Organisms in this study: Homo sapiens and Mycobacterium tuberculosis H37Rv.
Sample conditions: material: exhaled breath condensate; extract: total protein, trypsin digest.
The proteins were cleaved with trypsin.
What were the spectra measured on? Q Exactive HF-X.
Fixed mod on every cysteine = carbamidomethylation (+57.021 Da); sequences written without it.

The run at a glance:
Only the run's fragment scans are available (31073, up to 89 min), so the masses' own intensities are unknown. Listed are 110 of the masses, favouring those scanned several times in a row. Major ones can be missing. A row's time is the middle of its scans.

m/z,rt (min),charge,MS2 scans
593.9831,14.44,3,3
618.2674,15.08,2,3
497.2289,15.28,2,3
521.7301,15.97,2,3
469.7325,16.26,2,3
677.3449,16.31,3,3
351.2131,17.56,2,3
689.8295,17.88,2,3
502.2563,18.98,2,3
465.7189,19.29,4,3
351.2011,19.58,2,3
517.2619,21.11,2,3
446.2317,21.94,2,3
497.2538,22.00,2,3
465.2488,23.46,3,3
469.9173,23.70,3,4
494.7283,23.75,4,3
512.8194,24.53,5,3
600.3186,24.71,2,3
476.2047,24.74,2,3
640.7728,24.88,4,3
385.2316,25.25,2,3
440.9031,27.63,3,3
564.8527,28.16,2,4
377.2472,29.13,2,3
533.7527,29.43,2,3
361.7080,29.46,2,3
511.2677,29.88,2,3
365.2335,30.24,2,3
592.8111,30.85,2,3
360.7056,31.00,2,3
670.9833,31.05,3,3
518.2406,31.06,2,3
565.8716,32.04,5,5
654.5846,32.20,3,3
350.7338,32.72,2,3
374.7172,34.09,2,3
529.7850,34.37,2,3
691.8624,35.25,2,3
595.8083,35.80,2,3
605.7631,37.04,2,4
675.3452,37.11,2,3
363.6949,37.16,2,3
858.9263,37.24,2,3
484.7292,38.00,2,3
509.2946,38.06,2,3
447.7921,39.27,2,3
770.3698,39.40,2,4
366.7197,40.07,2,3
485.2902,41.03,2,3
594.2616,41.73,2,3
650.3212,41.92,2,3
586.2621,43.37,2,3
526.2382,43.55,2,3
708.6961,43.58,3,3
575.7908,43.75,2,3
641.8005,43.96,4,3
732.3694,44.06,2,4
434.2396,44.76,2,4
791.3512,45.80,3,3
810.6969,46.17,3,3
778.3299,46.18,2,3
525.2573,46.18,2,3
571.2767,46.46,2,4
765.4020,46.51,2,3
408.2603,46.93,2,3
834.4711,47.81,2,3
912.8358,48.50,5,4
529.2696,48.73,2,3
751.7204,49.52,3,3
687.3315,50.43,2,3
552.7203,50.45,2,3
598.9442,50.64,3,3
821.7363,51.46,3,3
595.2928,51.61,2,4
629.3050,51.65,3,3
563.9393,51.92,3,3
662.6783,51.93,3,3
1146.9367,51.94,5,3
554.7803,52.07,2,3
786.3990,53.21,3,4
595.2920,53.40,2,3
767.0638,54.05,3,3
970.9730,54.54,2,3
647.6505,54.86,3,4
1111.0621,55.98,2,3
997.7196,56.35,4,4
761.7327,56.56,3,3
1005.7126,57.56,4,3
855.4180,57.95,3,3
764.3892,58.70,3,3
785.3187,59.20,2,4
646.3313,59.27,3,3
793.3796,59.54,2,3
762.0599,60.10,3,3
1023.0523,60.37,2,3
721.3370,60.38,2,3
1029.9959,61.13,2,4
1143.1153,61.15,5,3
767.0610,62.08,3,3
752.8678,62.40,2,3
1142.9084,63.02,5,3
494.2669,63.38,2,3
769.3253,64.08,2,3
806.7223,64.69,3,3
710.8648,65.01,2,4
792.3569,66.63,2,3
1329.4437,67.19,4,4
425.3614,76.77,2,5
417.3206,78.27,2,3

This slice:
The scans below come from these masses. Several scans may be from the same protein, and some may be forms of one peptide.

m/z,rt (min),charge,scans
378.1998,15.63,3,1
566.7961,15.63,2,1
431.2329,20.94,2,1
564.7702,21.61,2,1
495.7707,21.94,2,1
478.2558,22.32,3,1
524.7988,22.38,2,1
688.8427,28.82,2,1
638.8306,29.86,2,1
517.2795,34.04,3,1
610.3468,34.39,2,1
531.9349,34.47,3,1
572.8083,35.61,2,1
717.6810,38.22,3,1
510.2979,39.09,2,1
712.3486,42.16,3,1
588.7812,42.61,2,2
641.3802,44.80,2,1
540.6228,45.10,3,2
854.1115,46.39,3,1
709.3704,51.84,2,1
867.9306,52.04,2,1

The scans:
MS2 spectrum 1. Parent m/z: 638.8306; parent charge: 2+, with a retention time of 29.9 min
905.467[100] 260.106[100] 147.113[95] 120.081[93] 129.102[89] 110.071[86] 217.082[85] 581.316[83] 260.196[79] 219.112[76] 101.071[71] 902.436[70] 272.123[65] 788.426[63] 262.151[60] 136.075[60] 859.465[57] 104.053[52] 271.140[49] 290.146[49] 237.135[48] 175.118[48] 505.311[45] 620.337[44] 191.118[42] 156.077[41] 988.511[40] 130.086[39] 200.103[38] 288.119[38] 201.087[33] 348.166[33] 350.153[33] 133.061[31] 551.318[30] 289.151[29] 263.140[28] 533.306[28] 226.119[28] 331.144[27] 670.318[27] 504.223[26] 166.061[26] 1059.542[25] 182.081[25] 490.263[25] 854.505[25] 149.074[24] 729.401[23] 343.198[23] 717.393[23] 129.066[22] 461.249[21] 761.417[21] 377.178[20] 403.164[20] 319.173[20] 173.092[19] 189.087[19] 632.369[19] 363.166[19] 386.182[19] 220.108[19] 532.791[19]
Peptide: DPGPHDVAIDIK
Confidence in the match: high, 99%
Next best: -
Marked peaks:
110.07  H immonium
129.10  y1-H2O
130.09  y1-NH3
147.11  y1
260.20  y2
504.22  b5
532.79  y10^2
581.32  y11^2
902.44  b9

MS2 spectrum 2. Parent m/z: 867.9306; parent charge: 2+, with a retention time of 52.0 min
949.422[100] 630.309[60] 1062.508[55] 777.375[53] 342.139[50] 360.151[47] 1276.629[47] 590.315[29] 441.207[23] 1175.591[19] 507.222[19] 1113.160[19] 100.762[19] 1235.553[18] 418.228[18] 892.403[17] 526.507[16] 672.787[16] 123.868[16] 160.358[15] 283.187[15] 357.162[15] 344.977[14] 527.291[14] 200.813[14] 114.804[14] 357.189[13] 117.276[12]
Peptide: SGNTVTLIGDFPDEAAK
Confidence in the match: high, 99%
Next best: -
Marked peaks:
342.14  b4-H2O
360.15  b4
418.23  y4
441.21  b5-H2O
630.31  y6
777.38  y7
892.40  y8
949.42  y9
1062.51  y10
1175.59  y11
1276.63  y12

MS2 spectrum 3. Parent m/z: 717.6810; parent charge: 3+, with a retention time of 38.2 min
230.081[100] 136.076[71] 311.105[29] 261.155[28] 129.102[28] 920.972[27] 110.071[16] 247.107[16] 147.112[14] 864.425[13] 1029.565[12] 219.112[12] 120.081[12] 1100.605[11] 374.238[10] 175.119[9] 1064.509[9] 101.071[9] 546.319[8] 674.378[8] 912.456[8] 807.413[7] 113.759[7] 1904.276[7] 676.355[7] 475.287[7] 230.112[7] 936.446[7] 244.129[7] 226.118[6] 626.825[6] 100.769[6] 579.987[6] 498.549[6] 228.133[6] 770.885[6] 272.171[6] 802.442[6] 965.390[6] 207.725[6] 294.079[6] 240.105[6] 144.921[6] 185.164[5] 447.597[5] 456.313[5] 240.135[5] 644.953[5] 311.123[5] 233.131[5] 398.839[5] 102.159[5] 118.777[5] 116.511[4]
Peptide: YM[+15.9949]IDFNNHANLQQATINK
Confidence in the match: high, 99%
Next best: -
Marked peaks:
101.07  Q immonium
110.07  H immonium
120.08  F immonium
129.10  y1-H2O
136.08  Y immonium
147.11  y1
228.13  internal-NL
244.13  y2-NH3
247.11  b2-CH4SO
261.16  y2
311.11  b2
374.24  y3
475.29  y4
546.32  y5
674.38  y6
676.36  y12^2
802.44  y7
864.43  y15^2
912.46  y16-NH3^2
920.97  y16^2
1029.57  y9
1100.61  y10

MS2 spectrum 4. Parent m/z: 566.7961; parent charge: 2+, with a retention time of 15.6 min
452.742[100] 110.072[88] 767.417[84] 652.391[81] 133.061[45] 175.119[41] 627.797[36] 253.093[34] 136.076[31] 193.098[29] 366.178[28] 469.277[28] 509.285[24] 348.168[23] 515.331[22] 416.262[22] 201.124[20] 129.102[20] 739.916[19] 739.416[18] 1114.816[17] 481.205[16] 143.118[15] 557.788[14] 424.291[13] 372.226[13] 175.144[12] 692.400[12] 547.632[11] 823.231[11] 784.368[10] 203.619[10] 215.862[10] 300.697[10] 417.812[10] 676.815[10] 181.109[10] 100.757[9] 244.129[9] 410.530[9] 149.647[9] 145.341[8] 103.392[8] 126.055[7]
Peptide: DLHDHVIQR
Confidence in the match: high, 99%
Next best: -
Marked peaks:
110.07  H immonium
175.12  y1
201.12  a2
253.09  internal-HD
348.17  b3-H2O
366.18  b3
416.26  y3
452.74  y7^2
481.21  b4
509.29  y8^2
515.33  y4
557.79  p-H2O^2
652.39  y5
767.42  y6

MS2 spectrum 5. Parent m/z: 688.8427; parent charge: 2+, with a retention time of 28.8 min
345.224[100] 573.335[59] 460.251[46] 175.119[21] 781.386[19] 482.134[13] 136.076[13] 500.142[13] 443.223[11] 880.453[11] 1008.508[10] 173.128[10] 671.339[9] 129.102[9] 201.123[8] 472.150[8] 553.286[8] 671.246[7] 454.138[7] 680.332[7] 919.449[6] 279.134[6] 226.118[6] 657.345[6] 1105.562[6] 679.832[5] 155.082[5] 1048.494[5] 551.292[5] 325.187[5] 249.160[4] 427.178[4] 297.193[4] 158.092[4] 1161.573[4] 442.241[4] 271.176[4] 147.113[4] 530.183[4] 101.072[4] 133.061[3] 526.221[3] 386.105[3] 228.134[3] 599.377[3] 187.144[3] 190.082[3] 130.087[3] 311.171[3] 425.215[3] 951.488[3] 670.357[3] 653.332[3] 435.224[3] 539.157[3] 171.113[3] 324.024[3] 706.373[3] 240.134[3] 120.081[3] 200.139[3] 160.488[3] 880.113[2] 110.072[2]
Peptide: VGDPGAVTEYNVR
Confidence in the match: high, 99%
Next best: -
Marked peaks:
129.10  a2
136.08  Y immonium
158.09  y1-NH3
175.12  y1
226.12  internal-PGA
228.13  internal-GAV
325.19  internal-PGAV
551.29  y4
553.29  y10^2
679.83  p-H2O^2
680.33  y5
781.39  y6
880.45  y7
951.49  y8
1008.51  y9
1105.56  y10

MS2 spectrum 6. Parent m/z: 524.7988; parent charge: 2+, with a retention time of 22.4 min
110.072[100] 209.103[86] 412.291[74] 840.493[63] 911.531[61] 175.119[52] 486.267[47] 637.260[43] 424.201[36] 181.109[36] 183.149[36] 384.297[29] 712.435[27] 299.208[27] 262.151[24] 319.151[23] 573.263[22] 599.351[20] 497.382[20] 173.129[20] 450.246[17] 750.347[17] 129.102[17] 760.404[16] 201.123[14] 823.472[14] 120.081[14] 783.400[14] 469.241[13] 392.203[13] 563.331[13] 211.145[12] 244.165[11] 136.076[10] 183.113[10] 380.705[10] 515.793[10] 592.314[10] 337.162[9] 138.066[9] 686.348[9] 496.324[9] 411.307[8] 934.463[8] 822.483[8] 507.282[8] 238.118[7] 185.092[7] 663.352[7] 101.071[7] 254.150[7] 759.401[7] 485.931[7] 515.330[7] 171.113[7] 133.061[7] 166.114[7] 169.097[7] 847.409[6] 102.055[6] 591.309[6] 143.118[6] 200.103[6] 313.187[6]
Peptide: HAQLIPVDR
Confidence in the match: high, 99%
Next best: -
Marked peaks:
101.07  Q immonium
110.07  H immonium
175.12  y1
181.11  a2
183.15  internal-IP-CO
200.10  internal-AQ
209.10  b2
211.15  internal-IP
313.19  internal-AQL
319.15  b3-H2O
337.16  b3
450.25  b4
469.24  y4-NH3
486.27  y4
515.79  p-H2O^2
563.33  b5
599.35  y5
712.44  y6
822.48  y7-H2O
823.47  y7-NH3
840.49  y7
911.53  y8

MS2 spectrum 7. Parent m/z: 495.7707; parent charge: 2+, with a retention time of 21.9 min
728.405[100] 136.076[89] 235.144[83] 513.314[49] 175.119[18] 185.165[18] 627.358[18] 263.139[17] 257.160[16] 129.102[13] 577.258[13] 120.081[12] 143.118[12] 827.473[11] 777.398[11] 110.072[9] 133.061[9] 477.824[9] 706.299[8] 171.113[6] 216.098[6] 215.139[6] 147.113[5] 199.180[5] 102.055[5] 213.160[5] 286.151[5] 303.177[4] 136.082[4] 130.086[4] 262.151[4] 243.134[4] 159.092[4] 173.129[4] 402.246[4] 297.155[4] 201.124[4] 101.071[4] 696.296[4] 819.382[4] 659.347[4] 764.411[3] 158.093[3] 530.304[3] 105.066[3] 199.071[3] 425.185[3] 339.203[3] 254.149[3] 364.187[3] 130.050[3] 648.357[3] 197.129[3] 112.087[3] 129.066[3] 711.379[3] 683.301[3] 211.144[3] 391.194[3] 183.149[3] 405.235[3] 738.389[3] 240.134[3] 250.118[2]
Peptide: YVTNPIQR
Confidence in the match: high, 99%
Next best: -
Marked peaks:
101.07  Q immonium
112.09  R-NH3 immonium
136.08  Y immonium
158.09  y1-NH3
173.13  internal-VT-CO
175.12  y1
183.15  internal-PI-CO
201.12  internal-VT
211.14  internal-PI
216.10  internal-TN
235.14  a2
257.16  y4^2
263.14  b2
286.15  y2-NH3
303.18  y2
339.20  internal-PIQ
364.19  b3
405.24  y7-H2O^2
513.31  y4
627.36  y5
711.38  y6-NH3
728.41  y6
827.47  y7

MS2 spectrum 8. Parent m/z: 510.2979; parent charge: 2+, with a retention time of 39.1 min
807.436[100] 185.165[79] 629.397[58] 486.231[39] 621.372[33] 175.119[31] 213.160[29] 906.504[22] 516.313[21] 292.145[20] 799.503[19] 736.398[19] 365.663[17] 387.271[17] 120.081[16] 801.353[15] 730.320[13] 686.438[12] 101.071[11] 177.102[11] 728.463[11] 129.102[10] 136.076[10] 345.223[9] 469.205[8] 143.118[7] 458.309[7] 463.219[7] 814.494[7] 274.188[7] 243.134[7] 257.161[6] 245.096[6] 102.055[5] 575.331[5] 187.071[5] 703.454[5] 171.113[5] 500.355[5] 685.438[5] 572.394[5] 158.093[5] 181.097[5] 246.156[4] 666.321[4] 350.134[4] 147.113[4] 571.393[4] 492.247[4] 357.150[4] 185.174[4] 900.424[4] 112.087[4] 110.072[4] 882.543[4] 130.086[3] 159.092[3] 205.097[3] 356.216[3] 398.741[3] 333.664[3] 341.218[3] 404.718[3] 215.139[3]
Peptide: IVADYLVAR
Confidence in the match: high, 99%
Next best: -
Marked peaks:
112.09  R-NH3 immonium
136.08  Y immonium
143.12  internal-VA-CO
158.09  y1-NH3
171.11  internal-VA
175.12  y1
185.17  a2
187.07  internal-AD
213.16  b2
246.16  y2
345.22  y3
350.13  internal-ADY
458.31  y4
463.22  internal-ADYL
621.37  y5
736.40  y6
807.44  y7
906.50  y8
Likely also present: KGDNAPM[+15.9949]AVIELVR (3+, m/z 510.28): y2 274.19, y3 387.27, b5 486.23, y4 516.31, y5 629.40, y6 728.46, b7 730.32, y7 799.50, b8 801.35, b9 900.42

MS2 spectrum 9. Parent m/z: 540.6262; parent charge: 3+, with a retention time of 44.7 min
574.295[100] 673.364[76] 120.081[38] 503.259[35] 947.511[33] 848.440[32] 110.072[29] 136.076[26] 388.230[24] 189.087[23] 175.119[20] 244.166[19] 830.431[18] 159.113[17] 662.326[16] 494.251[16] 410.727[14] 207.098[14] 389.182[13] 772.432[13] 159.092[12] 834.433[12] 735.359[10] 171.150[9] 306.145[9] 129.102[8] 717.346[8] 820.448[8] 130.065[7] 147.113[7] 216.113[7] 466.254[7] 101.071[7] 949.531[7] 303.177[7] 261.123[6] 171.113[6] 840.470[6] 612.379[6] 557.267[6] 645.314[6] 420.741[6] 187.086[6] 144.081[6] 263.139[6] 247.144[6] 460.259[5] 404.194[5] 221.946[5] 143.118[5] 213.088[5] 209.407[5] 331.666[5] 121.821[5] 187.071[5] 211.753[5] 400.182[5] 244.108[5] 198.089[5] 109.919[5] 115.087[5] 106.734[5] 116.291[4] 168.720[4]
Peptide: GWLHPGSIVVADNVR
Confidence in the match: high, 99%
Next best: -
Marked peaks:
110.07  H immonium
143.12  internal-VA-CO
159.09  W immonium
171.11  internal-VA
175.12  y1
187.07  internal-AD
216.11  a2
244.11  b2
388.23  y3
400.18  internal-VADN
466.25  a4
494.25  b4
503.26  y4
557.27  y5-NH3
574.30  y5
673.36  y6
717.35  b7-H2O
735.36  b7
772.43  y7
820.45  a8
830.43  b8-H2O
848.44  b8
947.51  b9

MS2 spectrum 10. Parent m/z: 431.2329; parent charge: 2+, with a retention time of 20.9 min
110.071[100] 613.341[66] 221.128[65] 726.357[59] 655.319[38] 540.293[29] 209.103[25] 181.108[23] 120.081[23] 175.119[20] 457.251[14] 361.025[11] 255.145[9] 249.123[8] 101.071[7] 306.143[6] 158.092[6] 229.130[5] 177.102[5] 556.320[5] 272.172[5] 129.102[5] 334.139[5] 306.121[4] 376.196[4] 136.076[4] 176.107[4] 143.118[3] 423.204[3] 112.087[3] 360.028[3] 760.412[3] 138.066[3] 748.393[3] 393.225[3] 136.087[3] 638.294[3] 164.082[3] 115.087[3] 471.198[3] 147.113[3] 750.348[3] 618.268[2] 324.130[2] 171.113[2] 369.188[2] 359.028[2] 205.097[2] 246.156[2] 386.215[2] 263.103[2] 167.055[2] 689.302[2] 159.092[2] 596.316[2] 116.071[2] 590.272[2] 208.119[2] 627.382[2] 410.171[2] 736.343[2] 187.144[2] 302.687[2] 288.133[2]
Peptide: TFGVANPR
Confidence in the match: high, 99%
Next best: -
Marked peaks:
112.09  R-NH3 immonium
120.08  F immonium
158.09  y1-NH3
175.12  y1
221.13  a2
229.13  y4^2
249.12  b2
255.15  y2-NH3
272.17  y2
288.13  b3-H2O
306.14  b3
369.19  y3-NH3
386.22  y3
457.25  y4
556.32  y5
596.32  y6-NH3
613.34  y6
760.41  y7
Likely also present: HADFFAR (2+, m/z 432.21): b2 209.10, y2 246.16, b3 324.13, y3 393.23, b4 471.20, y4 540.29, b5 618.27, y5 655.32, b6 689.30, y6 726.36

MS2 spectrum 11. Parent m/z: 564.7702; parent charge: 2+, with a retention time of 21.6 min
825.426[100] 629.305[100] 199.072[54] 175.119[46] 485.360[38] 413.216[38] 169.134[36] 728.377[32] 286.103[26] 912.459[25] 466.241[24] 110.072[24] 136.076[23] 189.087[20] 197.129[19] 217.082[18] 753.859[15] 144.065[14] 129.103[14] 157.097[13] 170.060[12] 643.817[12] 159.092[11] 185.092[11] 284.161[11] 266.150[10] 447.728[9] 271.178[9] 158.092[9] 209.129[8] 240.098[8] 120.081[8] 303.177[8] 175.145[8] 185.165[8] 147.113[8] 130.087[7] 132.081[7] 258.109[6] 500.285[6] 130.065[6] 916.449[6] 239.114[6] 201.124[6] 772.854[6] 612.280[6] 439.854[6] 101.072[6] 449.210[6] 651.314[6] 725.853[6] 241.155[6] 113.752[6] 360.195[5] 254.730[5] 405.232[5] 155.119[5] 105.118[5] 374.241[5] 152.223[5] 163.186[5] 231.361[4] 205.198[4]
Peptide: DTSPVYYQR
Confidence in the match: high, 99%
Next best: -
Marked peaks:
101.07  Q immonium
136.08  Y immonium
157.10  internal-SP-CO
158.09  y1-NH3
169.13  internal-PV-CO
175.12  y1
185.09  internal-SP
189.09  a2
197.13  internal-PV
199.07  b2-H2O
217.08  b2
266.15  internal-SPV-H2O
284.16  internal-SPV
286.10  b3-H2O
303.18  y2
360.20  internal-PVY
413.22  y6^2
447.73  y7-H2O^2
449.21  y3-NH3
466.24  y3
612.28  y4-NH3
629.31  y4
651.31  internal-PVYYQ
728.38  y5
825.43  y6
912.46  y7

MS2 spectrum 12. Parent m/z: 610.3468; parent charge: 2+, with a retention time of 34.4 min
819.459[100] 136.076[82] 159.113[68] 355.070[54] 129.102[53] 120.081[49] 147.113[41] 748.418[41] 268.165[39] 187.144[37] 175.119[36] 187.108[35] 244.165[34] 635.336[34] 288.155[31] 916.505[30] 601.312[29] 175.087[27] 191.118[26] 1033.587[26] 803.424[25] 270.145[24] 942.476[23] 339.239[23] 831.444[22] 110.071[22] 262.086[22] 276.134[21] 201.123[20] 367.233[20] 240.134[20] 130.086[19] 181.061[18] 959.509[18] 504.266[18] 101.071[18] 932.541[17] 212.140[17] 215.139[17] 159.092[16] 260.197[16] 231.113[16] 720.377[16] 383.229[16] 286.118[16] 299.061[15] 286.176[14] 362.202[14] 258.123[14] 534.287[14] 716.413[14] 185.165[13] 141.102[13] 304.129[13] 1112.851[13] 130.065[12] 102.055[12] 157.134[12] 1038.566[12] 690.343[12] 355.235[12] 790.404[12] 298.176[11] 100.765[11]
Peptide: SVTIALTATTGGK
Confidence in the match: high, 99%
Next best: -
Marked peaks:
129.10  y1-H2O
130.09  y1-NH3
147.11  y1
159.11  a2
187.11  b2
268.17  internal-TIA-H2O
270.15  b3-H2O
286.18  internal-TIA
288.16  b3
362.20  y4
383.23  b4-H2O
534.29  y6
635.34  y7
748.42  y8
819.46  y9
932.54  y10
1033.59  y11

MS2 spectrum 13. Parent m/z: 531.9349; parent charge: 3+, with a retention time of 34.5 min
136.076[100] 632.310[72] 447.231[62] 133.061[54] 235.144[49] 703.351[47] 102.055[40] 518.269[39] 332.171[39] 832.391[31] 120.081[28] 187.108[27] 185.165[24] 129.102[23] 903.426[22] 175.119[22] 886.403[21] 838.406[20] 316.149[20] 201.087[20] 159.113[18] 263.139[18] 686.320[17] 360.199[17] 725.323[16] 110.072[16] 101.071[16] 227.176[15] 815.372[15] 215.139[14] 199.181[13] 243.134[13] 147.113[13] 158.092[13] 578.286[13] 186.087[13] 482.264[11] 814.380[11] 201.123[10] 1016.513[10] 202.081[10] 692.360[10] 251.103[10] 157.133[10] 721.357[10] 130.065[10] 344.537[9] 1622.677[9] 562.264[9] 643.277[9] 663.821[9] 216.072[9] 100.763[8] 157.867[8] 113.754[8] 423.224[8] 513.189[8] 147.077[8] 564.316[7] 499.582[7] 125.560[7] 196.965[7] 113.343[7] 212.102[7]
Peptide: VYSVELAEANASNAR
Confidence in the match: high, 99%
Next best: -
Marked peaks:
102.06  E immonium
136.08  Y immonium
158.09  y1-NH3
159.11  internal-SV-CO
175.12  y1
186.09  internal-AN
187.11  internal-SV
201.09  internal-AE
202.08  internal-SN
215.14  internal-EL-CO
235.14  a2
243.13  internal-EL
251.10  internal-YS
263.14  b2
316.15  internal-SVE
360.20  y3
447.23  y4
518.27  y5
578.29  b5
632.31  y6
686.32  y7-NH3
703.35  y7
814.38  y8-H2O
815.37  y8-NH3
832.39  y8
886.40  y9-NH3
903.43  y9
1016.51  y10

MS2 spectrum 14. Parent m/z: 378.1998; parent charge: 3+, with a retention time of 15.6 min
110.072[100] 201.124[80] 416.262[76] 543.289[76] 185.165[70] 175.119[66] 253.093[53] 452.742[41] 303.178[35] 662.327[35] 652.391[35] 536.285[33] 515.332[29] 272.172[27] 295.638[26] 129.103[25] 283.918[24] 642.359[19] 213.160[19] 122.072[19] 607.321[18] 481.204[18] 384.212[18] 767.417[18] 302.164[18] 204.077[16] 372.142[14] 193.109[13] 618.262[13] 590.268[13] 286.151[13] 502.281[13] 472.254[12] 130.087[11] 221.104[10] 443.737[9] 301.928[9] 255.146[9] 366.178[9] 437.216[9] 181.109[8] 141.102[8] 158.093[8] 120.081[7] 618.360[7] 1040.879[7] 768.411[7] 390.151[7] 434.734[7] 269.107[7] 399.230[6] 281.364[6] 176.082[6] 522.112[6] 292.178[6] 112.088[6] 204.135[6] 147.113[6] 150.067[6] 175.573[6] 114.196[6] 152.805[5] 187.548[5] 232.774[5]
Same neutral mass as scan 4, at another charge and at about the same time. The peaks in common include that scan's b3, b4, y1, y3, y4, y5, y6 and y7^2.
Peptide: DLHDHVIQR
Confidence in the match: high, 99%
Next best: -
Marked peaks:
110.07  H immonium
112.09  R-NH3 immonium
158.09  y1-NH3
175.12  y1
185.17  internal-VI-CO
201.12  a2
213.16  internal-VI
253.09  internal-HD
286.15  y2-NH3
302.16  y7^3
303.18  y2
366.18  b3
384.21  y6^2
390.15  internal-HDH
416.26  y3
443.74  y7-H2O^2
452.74  y7^2
481.20  b4
515.33  y4
590.27  a5
618.26  b5
652.39  y5
767.42  y6

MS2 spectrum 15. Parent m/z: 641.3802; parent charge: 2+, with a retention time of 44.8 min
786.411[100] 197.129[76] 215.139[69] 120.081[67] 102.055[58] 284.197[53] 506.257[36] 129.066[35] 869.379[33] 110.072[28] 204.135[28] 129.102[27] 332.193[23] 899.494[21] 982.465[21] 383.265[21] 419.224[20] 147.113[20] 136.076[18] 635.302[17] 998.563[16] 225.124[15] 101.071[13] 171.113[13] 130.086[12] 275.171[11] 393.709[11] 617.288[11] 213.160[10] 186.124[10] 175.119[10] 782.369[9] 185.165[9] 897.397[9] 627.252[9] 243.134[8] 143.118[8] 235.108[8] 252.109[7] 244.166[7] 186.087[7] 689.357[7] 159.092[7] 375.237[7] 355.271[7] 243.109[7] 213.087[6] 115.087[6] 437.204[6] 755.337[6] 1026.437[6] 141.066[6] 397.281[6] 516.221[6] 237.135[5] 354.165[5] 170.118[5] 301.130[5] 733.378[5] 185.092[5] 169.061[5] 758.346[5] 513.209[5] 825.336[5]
Peptide: AVIVLPAGADTVR
Confidence in the match: high, 99%
Next best: -
Marked peaks:
143.12  a2
171.11  b2
175.12  y1
284.20  b3
355.27  a4
375.24  y3
383.27  b4
393.71  y8^2
689.36  y7
786.41  y8
899.49  y9
998.56  y10

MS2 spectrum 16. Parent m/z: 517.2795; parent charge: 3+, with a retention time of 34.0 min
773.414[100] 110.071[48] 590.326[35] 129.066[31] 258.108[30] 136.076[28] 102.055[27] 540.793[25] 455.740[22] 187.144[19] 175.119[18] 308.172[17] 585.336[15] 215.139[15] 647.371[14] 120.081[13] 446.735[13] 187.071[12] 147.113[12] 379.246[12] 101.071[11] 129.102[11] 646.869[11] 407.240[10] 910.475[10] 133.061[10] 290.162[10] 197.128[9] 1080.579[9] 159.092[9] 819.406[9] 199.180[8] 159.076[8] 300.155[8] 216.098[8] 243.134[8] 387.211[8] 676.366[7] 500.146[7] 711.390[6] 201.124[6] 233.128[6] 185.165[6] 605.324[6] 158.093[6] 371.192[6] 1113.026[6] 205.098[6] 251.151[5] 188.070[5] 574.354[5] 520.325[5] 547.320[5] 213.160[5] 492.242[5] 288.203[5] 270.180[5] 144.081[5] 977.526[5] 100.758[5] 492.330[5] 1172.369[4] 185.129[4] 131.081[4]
Peptide: AGELVGLHPEATISR
Confidence in the match: fairly high, 90%
Next best: -
Marked peaks:
101.07  a2
102.06  E immonium
110.07  H immonium
129.07  b2
158.09  y1-NH3
159.08  internal-GE-CO
175.12  y1
185.17  internal-LV-CO
187.07  internal-GE
187.14  internal-TI-CO
197.13  internal-TI-H2O
201.12  internal-IS
213.16  internal-LV
215.14  internal-TI
243.13  internal-EL
251.15  internal-LH
258.11  b3
270.18  internal-LVG
300.16  internal-GEL
308.17  internal-GLH
371.19  b4
387.21  y7^2
407.24  internal-VGLH
446.74  y8-H2O^2
455.74  y8^2
540.79  y10^2
547.32  y5
590.33  y11^2
646.87  y12^2
647.37  y12^2+i
676.37  y6
711.39  y13^2
773.41  y7
910.48  y8
1080.58  y10

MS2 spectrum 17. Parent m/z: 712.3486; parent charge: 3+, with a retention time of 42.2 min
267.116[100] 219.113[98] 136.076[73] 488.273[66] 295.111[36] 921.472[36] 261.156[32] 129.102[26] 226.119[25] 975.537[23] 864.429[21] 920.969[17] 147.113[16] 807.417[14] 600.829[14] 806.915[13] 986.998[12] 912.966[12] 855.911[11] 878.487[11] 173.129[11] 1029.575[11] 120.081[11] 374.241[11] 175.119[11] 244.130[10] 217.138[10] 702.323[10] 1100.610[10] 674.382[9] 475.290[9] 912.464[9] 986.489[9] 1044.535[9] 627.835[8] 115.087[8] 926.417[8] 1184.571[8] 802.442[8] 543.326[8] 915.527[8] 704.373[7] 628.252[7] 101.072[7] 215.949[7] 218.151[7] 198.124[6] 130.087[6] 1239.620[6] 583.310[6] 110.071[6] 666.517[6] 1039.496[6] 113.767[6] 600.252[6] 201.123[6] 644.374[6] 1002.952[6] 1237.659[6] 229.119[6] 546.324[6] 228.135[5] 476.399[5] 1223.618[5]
Against scan 3, this peptide measures about 16.00 Da lighter. Recurring here: that scan's y4, y5, y6, y7, y9, y10, y15^2 and y16^2. Moved by the same mass: scan 3's b2 to 295.11.
Peptide: YMIDFNNHANLQQATINK
Confidence in the match: high, 99%
Next best: -
Marked peaks:
101.07  Q immonium
110.07  H immonium
120.08  F immonium
129.10  y1-H2O
130.09  y1-NH3
136.08  Y immonium
147.11  y1
201.12  internal-ID-CO
228.14  internal-NL
229.12  internal-ID
244.13  y2-NH3
261.16  y2
267.12  a2
295.11  b2
374.24  y3
475.29  y4
546.32  y5
674.38  y6
802.44  y7
806.92  y14^2
807.42  y14^2+i
855.91  y15-NH3^2
864.43  y15^2
912.46  y16-NH3^2
912.97  y16-NH3^2+i
915.53  y8
920.97  y16^2
921.47  y16^2+i
986.49  y17^2
987.00  y17^2+i
1029.58  y9
1100.61  y10
1237.66  y11

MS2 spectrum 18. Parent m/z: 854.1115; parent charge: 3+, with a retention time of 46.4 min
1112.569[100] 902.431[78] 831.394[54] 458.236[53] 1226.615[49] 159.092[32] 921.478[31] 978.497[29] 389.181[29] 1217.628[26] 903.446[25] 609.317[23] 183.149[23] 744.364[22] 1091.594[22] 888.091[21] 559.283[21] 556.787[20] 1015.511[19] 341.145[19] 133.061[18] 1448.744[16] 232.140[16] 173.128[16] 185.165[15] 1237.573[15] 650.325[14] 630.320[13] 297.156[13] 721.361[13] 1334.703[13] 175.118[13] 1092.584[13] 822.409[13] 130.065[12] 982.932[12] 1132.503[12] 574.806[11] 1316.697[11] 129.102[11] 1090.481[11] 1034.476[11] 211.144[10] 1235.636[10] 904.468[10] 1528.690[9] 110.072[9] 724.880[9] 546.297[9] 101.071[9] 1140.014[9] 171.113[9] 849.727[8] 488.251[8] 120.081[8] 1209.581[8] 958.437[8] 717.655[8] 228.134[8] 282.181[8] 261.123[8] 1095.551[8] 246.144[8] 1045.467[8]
Peptide: GVAGDHIATVGLGSVNPIASNATPEGR
Confidence in the match: high, 99%
Next best: -
Marked peaks:
110.07  H immonium
129.10  a2
171.11  internal-VA
175.12  y1
183.15  internal-PI-CO
211.14  internal-PI
228.13  b3
232.14  y2
282.18  internal-PIA
458.24  y4
546.30  b12^2
556.79  y11^2
559.28  y5
574.81  b13^2
609.32  b14-H2O^2
630.32  y6
650.33  b7
721.36  b8
724.88  b16^2
744.36  y7
822.41  b9
831.39  y8
902.43  y9
921.48  b10
978.50  b11
1015.51  y10
1095.55  y11-NH3
1112.57  y11
1209.58  y12-NH3
1217.63  b14-H2O
1226.62  y12
1235.64  b14
1316.70  b15-H2O
1334.70  b15
1448.74  b16

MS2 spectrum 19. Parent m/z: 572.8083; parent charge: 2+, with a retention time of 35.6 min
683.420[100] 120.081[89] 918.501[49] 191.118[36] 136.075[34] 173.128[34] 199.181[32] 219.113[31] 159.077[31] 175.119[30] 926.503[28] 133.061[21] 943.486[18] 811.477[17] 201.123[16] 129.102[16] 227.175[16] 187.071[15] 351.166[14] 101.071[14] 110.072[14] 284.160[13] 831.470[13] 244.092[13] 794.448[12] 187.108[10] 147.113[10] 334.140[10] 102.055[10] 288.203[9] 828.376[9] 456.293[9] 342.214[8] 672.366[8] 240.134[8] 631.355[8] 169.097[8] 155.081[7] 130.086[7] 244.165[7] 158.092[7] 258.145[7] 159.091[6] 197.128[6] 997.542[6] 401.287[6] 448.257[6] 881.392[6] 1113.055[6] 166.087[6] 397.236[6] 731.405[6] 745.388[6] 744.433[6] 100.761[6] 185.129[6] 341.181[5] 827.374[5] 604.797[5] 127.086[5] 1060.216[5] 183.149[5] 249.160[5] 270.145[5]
Peptide: FADQPNAILR
Confidence in the match: high, 99%
Next best: -
Marked peaks:
101.07  Q immonium
120.08  F immonium
158.09  y1-NH3
175.12  y1
191.12  a2
219.11  b2
288.20  y2
334.14  b3
342.21  y6^2
401.29  y3
683.42  y6
794.45  y7-NH3
811.48  y7
926.50  y8
997.54  y9

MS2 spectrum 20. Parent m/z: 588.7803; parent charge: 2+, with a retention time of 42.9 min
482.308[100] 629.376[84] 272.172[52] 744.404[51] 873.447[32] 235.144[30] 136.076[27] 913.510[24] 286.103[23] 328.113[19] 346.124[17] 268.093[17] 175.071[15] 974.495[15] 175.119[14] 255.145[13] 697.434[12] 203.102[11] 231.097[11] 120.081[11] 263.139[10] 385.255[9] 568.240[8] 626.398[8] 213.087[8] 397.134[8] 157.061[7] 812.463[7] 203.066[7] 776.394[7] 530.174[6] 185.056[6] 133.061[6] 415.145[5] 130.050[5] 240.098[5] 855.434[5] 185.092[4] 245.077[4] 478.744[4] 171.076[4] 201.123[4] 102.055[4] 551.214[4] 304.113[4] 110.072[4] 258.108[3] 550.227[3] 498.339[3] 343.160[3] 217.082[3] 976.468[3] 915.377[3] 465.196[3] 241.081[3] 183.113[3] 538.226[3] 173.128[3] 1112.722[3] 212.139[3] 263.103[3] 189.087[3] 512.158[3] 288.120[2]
Peptide: DSTEDFPIPR
Confidence in the match: high, 99%
Next best: -
Marked peaks:
102.06  E immonium
120.08  F immonium
171.08  internal-ST-H2O
175.07  a2
175.12  y1
185.06  b2-H2O
189.09  internal-ST
203.07  b2
203.10  internal-TE-CO
213.09  internal-TE-H2O
217.08  internal-ED-CO
231.10  internal-TE
245.08  internal-ED
255.15  y2-NH3
263.10  internal-DF
272.17  y2
286.10  b3-H2O
304.11  b3
328.11  internal-TED-H2O
346.12  internal-TED
385.26  y3
415.15  b4-H2O
478.74  y8-H2O^2
482.31  y4
530.17  b5-H2O
629.38  y5
744.40  y6
855.43  y7-H2O
873.45  y7
974.50  y8

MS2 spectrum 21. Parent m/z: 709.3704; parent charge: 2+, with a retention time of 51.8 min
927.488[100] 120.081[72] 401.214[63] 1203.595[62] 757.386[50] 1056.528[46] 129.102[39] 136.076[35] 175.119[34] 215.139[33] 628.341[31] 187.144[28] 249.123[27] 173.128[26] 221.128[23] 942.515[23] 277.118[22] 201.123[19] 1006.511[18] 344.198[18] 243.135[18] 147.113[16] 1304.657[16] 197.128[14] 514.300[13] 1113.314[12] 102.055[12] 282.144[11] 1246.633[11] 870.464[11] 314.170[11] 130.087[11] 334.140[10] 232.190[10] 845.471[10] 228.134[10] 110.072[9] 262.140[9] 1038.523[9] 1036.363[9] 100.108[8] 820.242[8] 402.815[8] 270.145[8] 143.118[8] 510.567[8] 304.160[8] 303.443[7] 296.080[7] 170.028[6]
Peptide: ITFEGLENIPER
Confidence in the match: high, 99%
Next best: -
Marked peaks:
102.06  E immonium
120.08  F immonium
175.12  y1
187.14  a2
197.13  b2-H2O
215.14  b2
221.13  internal-TF-CO
228.13  internal-NI
243.14  internal-LE
249.12  internal-TF
277.12  internal-FE
304.16  y2
334.14  internal-FEG
344.20  b3-H2O
401.21  y3
514.30  y4
628.34  y5
757.39  y6
870.46  y7
927.49  y8
1038.52  y9-H2O
1056.53  y9
1203.60  y10
1304.66  y11

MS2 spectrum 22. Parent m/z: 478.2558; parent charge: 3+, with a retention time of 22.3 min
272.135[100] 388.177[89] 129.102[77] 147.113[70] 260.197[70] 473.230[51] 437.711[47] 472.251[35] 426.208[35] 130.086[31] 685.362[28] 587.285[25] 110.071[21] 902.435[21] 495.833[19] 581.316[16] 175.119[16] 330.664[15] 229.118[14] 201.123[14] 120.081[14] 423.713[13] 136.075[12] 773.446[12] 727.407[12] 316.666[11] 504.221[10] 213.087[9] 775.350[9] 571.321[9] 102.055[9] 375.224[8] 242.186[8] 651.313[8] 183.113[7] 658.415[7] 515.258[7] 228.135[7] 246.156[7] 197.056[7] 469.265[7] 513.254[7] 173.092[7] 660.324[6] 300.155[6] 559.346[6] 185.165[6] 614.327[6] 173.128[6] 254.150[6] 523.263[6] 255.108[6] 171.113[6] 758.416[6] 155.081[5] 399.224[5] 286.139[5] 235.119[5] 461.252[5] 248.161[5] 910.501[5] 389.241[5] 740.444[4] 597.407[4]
Compared with scan 1, this peptide measures about 156.10 Da heavier. The peaks in common include scan 1's y1, y2 and y11^2. Shifted by that mass: that scan's b5 to 660.32 (b6 here).
Peptide: RDPGPHDVAIDIK
Confidence in the match: high, 99%
Next best: -
Marked peaks:
110.07  H immonium
129.10  y1-H2O
130.09  y1-NH3
147.11  y1
155.08  internal-PG
171.11  internal-VA
201.12  internal-ID-CO
213.09  internal-DP
229.12  internal-ID
235.12  internal-PH
242.19  y2-H2O
255.11  b2-NH3
260.20  y2
272.14  b2
286.14  internal-DVA
300.16  internal-AID
330.66  b6^2
375.22  y3
388.18  b7^2
399.22  internal-DVAI
426.21  b4
437.71  b8^2
472.25  p-H2O^3
473.23  b9^2
504.22  internal-PGPHD
523.26  b5
559.35  y5
581.32  y11^2
587.29  b11^2
658.42  y6
660.32  b6
773.45  y7
775.35  b7
910.50  y8

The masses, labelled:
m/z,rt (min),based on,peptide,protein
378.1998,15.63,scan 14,DLHDHVIQR,dosT (or a close relative)
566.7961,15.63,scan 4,DLHDHVIQR,dosT (or a close relative)
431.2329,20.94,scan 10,TFGVANPR,Conserved protein (O06389)
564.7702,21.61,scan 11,DTSPVYYQR,Conserved protein (O53740)
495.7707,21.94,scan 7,YVTNPIQR,Conserved protein (O06389)
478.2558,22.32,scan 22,RDPGPHDVAIDIK,adhC
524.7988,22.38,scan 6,HAQLIPVDR,Possible acyltransferase (O07809)
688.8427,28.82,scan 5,VGDPGAVTEYNVR,hadB
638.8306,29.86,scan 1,DPGPHDVAIDIK,adhC
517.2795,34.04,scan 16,AGELVGLHPEATISR,Possible acyltransferase (O07809)
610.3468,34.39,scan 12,SVTIALTATTGGK,hadB
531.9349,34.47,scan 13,VYSVELAEANASNAR,Rv1703c
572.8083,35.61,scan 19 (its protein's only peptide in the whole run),FADQPNAILR,thyX (rests on one peptide)
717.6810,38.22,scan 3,YM[+15.9949]IDFNNHANLQQATINK,Conserved protein (O53740)
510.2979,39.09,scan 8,IVADYLVAR,arfA
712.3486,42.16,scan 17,YMIDFNNHANLQQATINK,Conserved protein (O53740)
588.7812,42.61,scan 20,DSTEDFPIPR,Conserved protein (O53740)
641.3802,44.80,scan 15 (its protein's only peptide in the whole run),AVIVLPAGADTVR,lat (rests on one peptide)
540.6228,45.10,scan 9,GWLHPGSIVVADNVR,Rv1703c
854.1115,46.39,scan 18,GVAGDHIATVGLGSVNPIASNATPEGR,arfA
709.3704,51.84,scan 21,ITFEGLENIPER,Possible acyltransferase (O07809)
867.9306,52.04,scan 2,SGNTVTLIGDFPDEAAK,arfA

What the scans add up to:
- Scans 1 and 22: 2 peptides of NADP-dependent alcohol dehydrogenase C (adhC, P9WQC5, Mycobacterium tuberculosis). These scans cover residues 24-36 of its 346 residues.
- Scans 2, 8 and 18: 3 peptides of Peptidoglycan-binding protein ArfA (arfA, P9WIU5, Mycobacterium tuberculosis). These scans cover residues 87-103 and 280-315 of its 326 residues.
- Scans 3, 11, 17 and 20: 3 peptides of Conserved protein (Rv0455c, O53740, Mycobacterium tuberculosis). These scans cover residues 31-40 and 58-84 of its 148 residues.
- Scans 5 and 12: 2 peptides of (3R)-hydroxyacyl-ACP dehydratase subunit HadB (hadB, I6WYY7, Mycobacterium tuberculosis). These scans cover residues 74-86 and 117-129 of its 142 residues.
- Scans 6, 16 and 21: 3 peptides of Possible acyltransferase (Rv3814c, O07809, Mycobacterium tuberculosis). These scans cover residues 24-35, 84-92 and 108-122 of its 261 residues.
- Scans 7 and 10: 2 peptides of Conserved protein (Rv0523c, O06389, Mycobacterium tuberculosis). These scans cover residues 13-20 and 90-97 of its 131 residues.
- Scans 9 and 13: 2 peptides of Probable O-methyltransferase Rv1703c (Rv1703c, L0TAD5, Mycobacterium tuberculosis). These scans cover residues 98-112 and 174-188 of its 233 residues.